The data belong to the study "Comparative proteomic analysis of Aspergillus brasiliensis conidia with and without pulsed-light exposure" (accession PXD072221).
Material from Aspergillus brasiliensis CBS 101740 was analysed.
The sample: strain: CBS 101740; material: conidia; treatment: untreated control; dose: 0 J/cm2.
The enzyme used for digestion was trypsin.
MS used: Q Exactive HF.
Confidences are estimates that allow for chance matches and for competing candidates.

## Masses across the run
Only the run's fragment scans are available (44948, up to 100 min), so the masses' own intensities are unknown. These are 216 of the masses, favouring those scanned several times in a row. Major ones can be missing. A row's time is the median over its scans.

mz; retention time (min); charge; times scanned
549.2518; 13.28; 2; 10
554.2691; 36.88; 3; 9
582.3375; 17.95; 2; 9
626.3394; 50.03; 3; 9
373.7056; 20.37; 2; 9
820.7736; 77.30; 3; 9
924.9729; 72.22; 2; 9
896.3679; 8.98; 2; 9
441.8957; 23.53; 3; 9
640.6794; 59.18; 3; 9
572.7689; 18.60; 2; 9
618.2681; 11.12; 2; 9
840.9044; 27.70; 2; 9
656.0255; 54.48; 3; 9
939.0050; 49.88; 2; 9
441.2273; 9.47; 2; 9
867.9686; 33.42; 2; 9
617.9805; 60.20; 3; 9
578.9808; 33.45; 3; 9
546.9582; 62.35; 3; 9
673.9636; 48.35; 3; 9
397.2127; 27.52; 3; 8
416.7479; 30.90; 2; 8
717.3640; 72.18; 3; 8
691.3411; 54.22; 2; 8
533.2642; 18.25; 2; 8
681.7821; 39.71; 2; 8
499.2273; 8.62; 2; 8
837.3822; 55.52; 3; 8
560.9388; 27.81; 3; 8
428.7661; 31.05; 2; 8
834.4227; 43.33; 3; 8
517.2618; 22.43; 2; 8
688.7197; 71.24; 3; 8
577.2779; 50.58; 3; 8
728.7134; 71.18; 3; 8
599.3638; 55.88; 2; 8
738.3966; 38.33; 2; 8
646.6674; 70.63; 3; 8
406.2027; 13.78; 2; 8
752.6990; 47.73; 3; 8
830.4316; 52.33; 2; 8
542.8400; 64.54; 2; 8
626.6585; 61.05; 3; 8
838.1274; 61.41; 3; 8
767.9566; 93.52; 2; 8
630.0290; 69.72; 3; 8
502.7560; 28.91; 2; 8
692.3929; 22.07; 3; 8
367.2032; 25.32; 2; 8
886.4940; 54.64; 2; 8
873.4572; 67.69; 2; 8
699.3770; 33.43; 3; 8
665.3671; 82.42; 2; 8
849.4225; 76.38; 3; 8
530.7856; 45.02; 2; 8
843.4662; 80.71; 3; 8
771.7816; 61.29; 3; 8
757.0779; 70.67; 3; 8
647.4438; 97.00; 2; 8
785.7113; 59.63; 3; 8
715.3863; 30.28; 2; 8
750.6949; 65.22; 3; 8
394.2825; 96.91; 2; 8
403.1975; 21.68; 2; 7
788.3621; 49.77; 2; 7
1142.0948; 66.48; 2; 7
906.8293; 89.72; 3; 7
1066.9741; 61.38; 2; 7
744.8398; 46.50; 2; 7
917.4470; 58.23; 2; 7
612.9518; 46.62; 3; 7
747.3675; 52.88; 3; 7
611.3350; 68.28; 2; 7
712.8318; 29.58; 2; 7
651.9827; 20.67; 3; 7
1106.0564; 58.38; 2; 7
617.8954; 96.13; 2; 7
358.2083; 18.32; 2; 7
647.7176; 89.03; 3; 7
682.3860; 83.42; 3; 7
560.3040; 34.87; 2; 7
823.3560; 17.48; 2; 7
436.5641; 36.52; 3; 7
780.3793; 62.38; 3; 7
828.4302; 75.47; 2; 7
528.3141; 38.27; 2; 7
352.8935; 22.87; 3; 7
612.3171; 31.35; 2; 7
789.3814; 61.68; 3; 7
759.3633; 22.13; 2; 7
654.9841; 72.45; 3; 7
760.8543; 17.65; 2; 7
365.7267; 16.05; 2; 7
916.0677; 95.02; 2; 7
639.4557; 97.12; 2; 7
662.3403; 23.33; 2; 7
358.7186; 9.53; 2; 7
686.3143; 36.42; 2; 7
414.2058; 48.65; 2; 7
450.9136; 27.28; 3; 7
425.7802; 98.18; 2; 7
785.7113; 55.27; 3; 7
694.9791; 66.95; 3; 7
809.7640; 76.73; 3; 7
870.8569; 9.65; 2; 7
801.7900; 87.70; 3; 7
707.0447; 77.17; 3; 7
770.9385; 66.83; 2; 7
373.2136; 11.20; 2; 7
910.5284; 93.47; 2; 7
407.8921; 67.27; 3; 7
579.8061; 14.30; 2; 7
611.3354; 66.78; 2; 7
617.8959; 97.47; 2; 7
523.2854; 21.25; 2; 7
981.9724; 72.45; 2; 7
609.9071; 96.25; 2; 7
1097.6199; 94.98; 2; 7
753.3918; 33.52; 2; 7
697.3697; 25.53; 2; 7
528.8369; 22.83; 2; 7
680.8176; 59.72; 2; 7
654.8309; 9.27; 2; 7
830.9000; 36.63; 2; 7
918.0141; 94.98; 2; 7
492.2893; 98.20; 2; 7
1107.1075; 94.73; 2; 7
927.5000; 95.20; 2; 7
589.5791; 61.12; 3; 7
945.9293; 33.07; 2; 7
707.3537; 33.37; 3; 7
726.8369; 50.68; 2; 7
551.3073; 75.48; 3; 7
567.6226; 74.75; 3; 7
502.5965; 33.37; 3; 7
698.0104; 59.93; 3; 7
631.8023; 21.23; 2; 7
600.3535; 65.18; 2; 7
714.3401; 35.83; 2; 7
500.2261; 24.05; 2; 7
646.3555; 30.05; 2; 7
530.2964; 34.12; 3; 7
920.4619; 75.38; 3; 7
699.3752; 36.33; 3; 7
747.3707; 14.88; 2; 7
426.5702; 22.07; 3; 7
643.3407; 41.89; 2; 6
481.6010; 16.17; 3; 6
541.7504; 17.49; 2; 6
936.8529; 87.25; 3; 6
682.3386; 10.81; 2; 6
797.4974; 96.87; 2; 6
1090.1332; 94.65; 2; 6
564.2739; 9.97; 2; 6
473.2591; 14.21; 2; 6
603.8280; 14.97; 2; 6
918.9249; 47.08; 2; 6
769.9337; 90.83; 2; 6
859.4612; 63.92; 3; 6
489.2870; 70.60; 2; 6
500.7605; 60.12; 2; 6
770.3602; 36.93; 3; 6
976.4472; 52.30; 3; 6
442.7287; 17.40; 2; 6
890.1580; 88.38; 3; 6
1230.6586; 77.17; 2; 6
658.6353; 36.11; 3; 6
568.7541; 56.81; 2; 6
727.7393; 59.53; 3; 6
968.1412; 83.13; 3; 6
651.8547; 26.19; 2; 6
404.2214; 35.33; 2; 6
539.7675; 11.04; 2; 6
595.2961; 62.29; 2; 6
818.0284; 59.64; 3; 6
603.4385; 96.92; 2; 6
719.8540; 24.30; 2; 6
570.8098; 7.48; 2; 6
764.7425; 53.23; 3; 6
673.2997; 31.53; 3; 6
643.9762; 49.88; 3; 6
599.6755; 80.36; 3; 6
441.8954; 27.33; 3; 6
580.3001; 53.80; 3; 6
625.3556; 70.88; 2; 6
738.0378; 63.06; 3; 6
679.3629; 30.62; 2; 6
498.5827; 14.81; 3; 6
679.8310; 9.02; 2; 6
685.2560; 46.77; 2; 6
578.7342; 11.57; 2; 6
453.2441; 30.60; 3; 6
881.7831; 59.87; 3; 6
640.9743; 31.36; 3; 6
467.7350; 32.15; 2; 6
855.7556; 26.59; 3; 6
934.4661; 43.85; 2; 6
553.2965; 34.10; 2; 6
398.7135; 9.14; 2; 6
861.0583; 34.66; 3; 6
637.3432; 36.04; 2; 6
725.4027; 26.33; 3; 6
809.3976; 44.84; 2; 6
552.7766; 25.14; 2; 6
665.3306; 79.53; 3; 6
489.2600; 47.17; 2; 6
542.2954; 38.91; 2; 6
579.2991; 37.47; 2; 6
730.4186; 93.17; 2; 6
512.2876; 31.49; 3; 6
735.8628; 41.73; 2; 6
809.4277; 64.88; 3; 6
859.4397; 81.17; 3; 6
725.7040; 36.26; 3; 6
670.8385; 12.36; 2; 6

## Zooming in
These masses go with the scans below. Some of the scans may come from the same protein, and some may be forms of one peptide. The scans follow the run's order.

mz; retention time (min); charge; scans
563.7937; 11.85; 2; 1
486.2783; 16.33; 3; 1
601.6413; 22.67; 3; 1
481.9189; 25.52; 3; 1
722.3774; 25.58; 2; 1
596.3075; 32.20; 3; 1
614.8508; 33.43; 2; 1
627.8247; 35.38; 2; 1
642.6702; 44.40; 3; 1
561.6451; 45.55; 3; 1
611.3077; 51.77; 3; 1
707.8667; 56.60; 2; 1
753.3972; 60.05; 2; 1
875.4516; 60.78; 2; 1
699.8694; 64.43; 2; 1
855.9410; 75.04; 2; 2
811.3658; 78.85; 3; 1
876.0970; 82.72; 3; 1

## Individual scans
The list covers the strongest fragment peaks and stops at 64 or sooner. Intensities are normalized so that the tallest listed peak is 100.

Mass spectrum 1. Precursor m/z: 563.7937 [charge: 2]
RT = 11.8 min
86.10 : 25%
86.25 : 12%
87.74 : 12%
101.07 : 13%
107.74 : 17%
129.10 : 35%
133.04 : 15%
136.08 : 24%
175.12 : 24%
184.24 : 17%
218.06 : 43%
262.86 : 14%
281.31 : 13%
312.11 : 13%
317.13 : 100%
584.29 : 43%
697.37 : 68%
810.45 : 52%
Rank 1: C[Carbamidomethyl]GVIITGHNR
Match confidence: confident
Peak annotations:
mz,ion
175.12,y1
584.29,y5
697.37,y6
810.45,y7
218.06,b2
317.13,b3
133.04,a1
86.10,immonium L/I

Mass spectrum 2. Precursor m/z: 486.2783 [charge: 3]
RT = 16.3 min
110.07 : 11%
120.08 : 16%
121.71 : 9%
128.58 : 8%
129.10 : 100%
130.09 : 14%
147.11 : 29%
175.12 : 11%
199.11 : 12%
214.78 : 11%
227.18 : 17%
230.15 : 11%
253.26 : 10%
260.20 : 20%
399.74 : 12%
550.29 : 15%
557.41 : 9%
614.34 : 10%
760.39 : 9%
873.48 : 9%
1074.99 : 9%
Rank 1: TKKPELESHFLK
Match confidence: confident
Peak annotations:
mz,ion
147.11,y1
260.20,y2
760.39,y6
873.48,y7
550.29,y9^2
614.34,y10^2
230.15,b2
129.10,y1-H2O
130.09,y1-NH3
110.07,immonium H
120.08,immonium F

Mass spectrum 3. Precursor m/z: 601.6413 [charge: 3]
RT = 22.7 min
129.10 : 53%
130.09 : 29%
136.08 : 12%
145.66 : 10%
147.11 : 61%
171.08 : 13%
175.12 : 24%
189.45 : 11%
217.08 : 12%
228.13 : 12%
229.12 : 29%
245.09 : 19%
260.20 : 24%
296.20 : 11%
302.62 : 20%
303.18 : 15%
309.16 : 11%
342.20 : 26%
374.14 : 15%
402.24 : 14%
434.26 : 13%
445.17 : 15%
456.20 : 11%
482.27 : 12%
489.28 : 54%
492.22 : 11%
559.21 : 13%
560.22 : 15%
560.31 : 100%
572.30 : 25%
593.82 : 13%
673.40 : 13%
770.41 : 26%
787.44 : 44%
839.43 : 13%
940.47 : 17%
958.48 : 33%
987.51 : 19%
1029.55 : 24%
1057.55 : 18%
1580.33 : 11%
Rank 1: TDKVQPM[Oxidation]EANIASVQR
Match confidence: confident
Peak annotations:
mz,ion
175.12,y1
303.18,y2
402.24,y3
489.28,y4
560.31,y5
673.40,y6
787.44,y7
987.51,y9
217.08,b2
572.30,b5
770.41,y7-NH3
374.14,int PM[Oxidation]E
445.17,int PM[Oxidation]EA
559.21,int PM[Oxidation]EAN

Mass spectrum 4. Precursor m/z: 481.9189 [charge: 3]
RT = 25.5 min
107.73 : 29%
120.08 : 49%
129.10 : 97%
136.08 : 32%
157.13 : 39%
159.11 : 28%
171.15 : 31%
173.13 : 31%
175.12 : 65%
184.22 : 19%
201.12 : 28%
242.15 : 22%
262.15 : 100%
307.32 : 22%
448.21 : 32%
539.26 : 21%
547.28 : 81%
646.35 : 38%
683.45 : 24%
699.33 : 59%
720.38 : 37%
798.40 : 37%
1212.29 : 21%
Rank 1: KDDPTAAVVVADSR
Match confidence: probable
Peak annotations:
mz,ion
175.12,y1
262.15,y2
448.21,y4
547.28,y5
646.35,y6
699.33,b7
798.40,b8
242.15,int AAV

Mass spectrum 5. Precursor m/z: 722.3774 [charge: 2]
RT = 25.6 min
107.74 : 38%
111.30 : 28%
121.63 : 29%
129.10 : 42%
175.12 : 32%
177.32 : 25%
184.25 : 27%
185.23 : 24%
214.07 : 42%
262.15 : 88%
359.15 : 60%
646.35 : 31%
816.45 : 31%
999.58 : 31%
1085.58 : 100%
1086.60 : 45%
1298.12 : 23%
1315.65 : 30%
Same neutral mass as scan 4, at another charge and at about the same time. The peaks in common include scan 4's y1, y2 and y6.
Rank 1: KDDPTAAVVVADSR
Match confidence: probable
Peak annotations:
mz,ion
175.12,y1
262.15,y2
646.35,y6
816.45,y8
1085.58,y11
1315.65,y13
359.15,b3

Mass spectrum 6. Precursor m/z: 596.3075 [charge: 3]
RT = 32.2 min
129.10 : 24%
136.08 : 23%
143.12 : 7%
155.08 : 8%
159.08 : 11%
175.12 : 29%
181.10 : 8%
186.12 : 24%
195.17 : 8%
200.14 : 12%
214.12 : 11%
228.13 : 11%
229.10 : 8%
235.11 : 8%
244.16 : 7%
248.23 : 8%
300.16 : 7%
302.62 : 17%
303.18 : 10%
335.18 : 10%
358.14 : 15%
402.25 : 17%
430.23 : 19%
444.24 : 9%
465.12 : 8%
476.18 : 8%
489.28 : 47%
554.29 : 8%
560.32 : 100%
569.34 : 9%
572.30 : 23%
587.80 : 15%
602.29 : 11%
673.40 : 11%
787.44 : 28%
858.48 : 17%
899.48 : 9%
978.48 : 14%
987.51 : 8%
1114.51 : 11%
Compared with scan 3, this peptide measures about 16.00 Da lighter. The peaks in common include that scan's y1, y2, y3, y4, y5, y6, y7 and y9.
Rank 1: TDKVQPMEANIASVQR
Match confidence: confident
Peak annotations:
mz,ion
175.12,y1
303.18,y2
402.25,y3
489.28,y4
560.32,y5
673.40,y6
787.44,y7
858.48,y8
987.51,y9
444.24,b4
572.30,b5
335.18,b6^2
1114.51,b10
554.29,b5-H2O
159.08,int AS
200.14,int VQ-CO
228.13,int VQ
229.10,int PM
358.14,int PME

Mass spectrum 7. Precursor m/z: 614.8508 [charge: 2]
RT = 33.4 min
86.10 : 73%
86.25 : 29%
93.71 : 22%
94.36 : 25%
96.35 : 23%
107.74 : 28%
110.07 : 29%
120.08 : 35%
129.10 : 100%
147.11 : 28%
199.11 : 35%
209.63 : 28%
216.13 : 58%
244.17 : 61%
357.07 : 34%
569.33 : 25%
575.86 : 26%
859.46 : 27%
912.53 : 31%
Rank 1: SKTPFVPLDPK
Match confidence: confident
Peak annotations:
mz,ion
147.11,y1
244.17,y2
569.33,y5
912.53,y8
216.13,b2
129.10,y1-H2O
199.11,b2-NH3
86.10,immonium L/I
120.08,immonium F

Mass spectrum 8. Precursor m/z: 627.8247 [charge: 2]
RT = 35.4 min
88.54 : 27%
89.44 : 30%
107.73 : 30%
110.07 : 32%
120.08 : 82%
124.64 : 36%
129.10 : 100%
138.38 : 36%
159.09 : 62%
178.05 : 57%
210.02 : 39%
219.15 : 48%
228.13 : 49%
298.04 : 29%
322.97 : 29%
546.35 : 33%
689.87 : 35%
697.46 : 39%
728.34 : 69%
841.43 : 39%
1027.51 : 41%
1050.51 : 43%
Rank 1: INWIC[Carbamidomethyl]NAVHK
Match confidence: probable
Peak annotations:
mz,ion
728.34,y6
841.43,y7
1027.51,y8
228.13,b2
129.10,y1-H2O
110.07,immonium H
159.09,immonium W

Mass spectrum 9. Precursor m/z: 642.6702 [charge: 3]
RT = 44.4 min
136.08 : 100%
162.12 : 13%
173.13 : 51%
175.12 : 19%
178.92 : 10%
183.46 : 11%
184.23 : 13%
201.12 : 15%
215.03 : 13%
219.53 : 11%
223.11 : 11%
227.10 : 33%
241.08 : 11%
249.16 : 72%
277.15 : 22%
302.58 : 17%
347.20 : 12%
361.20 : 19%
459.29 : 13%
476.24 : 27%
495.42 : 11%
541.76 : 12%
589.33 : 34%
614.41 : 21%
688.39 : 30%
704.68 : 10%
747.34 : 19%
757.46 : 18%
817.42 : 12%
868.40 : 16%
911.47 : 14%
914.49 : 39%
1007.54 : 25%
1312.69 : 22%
Rank 1: YIAEHPTVTPEVLETAR
Match confidence: confident
Peak annotations:
mz,ion
175.12,y1
347.20,y3
476.24,y4
589.33,y5
688.39,y6
914.49,y8
1312.69,y12
277.15,b2
249.16,a2
173.13,int TV-CO
201.12,int TV
227.10,int PE
136.08,immonium Y

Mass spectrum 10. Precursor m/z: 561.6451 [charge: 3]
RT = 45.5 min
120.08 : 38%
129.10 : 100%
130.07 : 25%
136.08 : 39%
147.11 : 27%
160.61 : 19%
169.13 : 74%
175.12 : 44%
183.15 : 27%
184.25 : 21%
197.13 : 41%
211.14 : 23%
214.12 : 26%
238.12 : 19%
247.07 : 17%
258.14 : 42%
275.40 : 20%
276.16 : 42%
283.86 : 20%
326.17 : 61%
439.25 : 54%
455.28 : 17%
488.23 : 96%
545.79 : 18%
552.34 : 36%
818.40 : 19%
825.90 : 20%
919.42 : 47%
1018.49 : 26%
Rank 1: IPVEILVTSKDPDEK
Match confidence: confident
Peak annotations:
mz,ion
147.11,y1
276.16,y2
488.23,y4
818.40,y7
919.42,y8
1018.49,y9
211.14,b2
439.25,b4
552.34,b5
129.10,y1-H2O
258.14,y2-H2O
183.15,a2
169.13,int PV-CO
197.13,int PV
326.17,int PVE
455.28,int VEIL

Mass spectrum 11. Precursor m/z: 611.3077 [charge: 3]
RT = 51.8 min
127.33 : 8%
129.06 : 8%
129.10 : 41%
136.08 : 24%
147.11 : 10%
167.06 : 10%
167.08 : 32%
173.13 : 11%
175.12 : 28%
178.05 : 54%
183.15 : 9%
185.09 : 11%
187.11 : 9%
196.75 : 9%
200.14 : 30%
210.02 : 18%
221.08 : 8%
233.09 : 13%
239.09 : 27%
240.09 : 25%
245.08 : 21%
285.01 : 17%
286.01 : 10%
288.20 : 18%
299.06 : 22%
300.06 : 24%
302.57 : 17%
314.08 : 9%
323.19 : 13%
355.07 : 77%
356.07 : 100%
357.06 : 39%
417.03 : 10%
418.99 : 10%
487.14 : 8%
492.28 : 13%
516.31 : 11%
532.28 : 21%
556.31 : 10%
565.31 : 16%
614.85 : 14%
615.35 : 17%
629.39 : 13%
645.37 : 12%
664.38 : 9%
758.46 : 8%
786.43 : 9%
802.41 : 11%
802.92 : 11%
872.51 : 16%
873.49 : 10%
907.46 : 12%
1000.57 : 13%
Rank 1: EMEDVVEQDKLVEIR
Match confidence: confident
Peak annotations:
mz,ion
175.12,y1
288.20,y2
516.31,y4
629.39,y5
872.51,y7
1000.57,y8
565.31,y9^2
614.85,y10^2
664.38,y11^2
786.43,y13^2
492.28,y8-NH3^2
556.31,y9-H2O^2
487.14,b4-H2O
233.09,a2
615.35,y10^2+i

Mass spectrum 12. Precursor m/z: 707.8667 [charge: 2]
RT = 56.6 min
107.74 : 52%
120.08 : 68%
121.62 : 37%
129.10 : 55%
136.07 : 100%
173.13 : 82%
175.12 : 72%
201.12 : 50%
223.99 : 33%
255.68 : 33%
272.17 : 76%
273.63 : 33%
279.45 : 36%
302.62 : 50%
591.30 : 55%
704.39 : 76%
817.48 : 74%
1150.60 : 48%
Rank 1: TVYSM[Oxidation]IITDTVR
Match confidence: probable
Peak annotations:
mz,ion
175.12,y1
591.30,y5
704.39,y6
817.48,y7
201.12,b2
173.13,a2
136.07,immonium Y

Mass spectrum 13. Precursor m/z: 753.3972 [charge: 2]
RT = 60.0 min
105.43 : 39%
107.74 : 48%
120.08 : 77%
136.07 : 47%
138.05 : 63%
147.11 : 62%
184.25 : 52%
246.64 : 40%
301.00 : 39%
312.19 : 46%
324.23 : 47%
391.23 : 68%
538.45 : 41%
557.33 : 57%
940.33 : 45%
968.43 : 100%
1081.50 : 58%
Rank 1: TPLLIGTNFDEGTK
Match confidence: probable
Peak annotations:
mz,ion
147.11,y1
968.43,y9
1081.50,y10
312.19,b3
324.23,int PLL
120.08,immonium F

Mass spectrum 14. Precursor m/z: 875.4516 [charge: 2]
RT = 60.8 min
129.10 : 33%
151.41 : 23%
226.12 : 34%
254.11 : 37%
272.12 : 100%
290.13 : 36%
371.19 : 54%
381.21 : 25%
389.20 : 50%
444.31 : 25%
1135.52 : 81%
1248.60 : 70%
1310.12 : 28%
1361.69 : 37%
Rank 1: STTVILTC[Carbamidomethyl]GEEDAILK
Match confidence: probable
Peak annotations:
mz,ion
444.31,y4
1135.52,y10
1248.60,y11
1361.69,y12
290.13,b3
389.20,b4
129.10,y1-H2O
272.12,b3-H2O
371.19,b4-H2O

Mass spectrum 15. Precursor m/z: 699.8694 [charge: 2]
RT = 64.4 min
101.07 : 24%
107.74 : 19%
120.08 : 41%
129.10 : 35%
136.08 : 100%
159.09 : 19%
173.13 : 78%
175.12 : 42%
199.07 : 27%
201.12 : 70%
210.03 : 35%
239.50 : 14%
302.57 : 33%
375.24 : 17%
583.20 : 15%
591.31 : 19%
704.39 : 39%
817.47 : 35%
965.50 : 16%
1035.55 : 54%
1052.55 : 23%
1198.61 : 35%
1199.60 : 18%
Against scan 12, this peptide measures about 15.99 Da lighter. Recurring here: that scan's b2, y1, y5, y6 and y7.
Rank 1: TVYSMIITDTVR
Match confidence: confident
Peak annotations:
mz,ion
175.12,y1
375.24,y3
591.31,y5
704.39,y6
817.47,y7
1035.55,y9
1198.61,y10
201.12,b2
173.13,a2
136.08,immonium Y

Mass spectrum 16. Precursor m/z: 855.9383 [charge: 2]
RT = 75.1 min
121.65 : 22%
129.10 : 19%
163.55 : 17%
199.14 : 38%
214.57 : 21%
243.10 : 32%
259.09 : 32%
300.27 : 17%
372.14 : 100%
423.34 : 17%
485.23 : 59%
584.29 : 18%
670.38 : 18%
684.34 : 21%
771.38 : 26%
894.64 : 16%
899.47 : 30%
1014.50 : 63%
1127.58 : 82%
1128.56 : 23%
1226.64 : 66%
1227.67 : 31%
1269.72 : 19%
Rank 1: [Acetyl]-AEEIVIDKSTFFNR
Match confidence: confident
Peak annotations:
mz,ion
684.34,y5
771.38,y6
899.47,y7
1014.50,y8
1127.58,y9
1226.64,y10
670.38,y11^2
243.10,b2
372.14,b3
485.23,b4
584.29,b5
1128.56,b10
259.09,int EE

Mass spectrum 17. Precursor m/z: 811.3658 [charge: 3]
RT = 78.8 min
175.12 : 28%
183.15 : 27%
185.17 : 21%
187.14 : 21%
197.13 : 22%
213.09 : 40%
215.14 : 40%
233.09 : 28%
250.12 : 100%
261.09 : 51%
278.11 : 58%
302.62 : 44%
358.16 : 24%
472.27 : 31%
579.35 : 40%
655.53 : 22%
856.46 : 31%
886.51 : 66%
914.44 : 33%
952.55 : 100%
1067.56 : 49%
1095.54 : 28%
Rank 1: none found

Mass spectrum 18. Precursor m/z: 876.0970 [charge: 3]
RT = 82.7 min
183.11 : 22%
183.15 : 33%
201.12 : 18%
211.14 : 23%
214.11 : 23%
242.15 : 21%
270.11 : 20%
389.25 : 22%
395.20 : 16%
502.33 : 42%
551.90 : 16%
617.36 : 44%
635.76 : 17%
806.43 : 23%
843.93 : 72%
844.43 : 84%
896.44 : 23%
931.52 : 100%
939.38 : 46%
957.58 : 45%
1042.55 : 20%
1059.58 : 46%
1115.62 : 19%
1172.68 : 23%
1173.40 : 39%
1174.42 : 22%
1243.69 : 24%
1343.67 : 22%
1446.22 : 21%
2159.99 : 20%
Rank 1: SM[Oxidation]PGDYYEVDPIALQSQVDILTR
Match confidence: probable
Peak annotations:
mz,ion
389.25,y3
502.33,y4
617.36,y5
931.52,y8
1059.58,y9
1172.68,y10
1243.69,y11
1042.55,y9-NH3
270.11,int PGD

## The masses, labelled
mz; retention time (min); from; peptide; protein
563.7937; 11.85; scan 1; C[Carbamidomethyl]GVIITGHNR; Adenosine kinase (A0A1L9UAH6)
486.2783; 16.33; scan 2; TKKPELESHFLK; FACT complex subunit (A0A1L9UN96)
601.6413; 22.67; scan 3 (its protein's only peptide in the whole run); TDKVQPM[Oxidation]EANIASVQR; Thiamine-binding protein domain-containing protein (A0A1L9V1Q7) (rests on one peptide)
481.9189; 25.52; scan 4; KDDPTAAVVVADSR; phosphatidylserine decarboxylase (A0A1L9U9U3)
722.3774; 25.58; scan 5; KDDPTAAVVVADSR; phosphatidylserine decarboxylase (A0A1L9U9U3)
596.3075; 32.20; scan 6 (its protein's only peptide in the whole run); TDKVQPMEANIASVQR; Thiamine-binding protein domain-containing protein (A0A1L9V1Q7) (rests on one peptide)
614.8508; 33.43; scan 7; SKTPFVPLDPK; cysteine--tRNA ligase (A0A1L9UZW4)
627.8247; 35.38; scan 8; INWIC[Carbamidomethyl]NAVHK; Ribosomal protein L15 (A0A1L9UTQ4)
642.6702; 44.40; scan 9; YIAEHPTVTPEVLETAR; cysteine--tRNA ligase (A0A1L9UZW4)
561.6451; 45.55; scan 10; IPVEILVTSKDPDEK; FACT complex subunit (A0A1L9UN96)
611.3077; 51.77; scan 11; EMEDVVEQDKLVEIR; FACT complex subunit (A0A1L9UN96)
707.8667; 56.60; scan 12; TVYSM[Oxidation]IITDTVR; FACT complex subunit (A0A1L9UN96)
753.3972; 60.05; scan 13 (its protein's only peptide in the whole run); TPLLIGTNFDEGTK; Carboxylic ester hydrolase (A0A1L9UCP3) (rests on one peptide)
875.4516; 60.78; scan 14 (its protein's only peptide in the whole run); STTVILTC[Carbamidomethyl]GEEDAILK; Glucosidase 2 subunit beta (A0A1L9U4T7) (rests on one peptide)
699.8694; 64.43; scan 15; TVYSMIITDTVR; FACT complex subunit (A0A1L9UN96)
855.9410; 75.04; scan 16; [Acetyl]-AEEIVIDKSTFFNR; FACT complex subunit (A0A1L9UN96)
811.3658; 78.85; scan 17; not assigned; -
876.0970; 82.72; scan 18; SM[Oxidation]PGDYYEVDPIALQSQVDILTR; phosphatidylserine decarboxylase (A0A1L9U9U3)

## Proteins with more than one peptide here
- Scans 2, 10, 11, 12, 15 and 16: 5 peptides of FACT complex subunit (ASPBRDRAFT_195684, A0A1L9UN96). These scans cover residues 2-15, 100-114, 342-353, 404-415 and 643-657 of its 1020 residues.
- Scans 4, 5 and 18: 2 peptides of phosphatidylserine decarboxylase (ASPBRDRAFT_46668, A0A1L9U9U3). These scans cover residues 135-148 and 214-236 of its 339 residues.
- Scans 7 and 9: 2 peptides of cysteine--tRNA ligase (ASPBRDRAFT_114710, A0A1L9UZW4). These scans cover residues 32-42 and 111-127 of its 801 residues.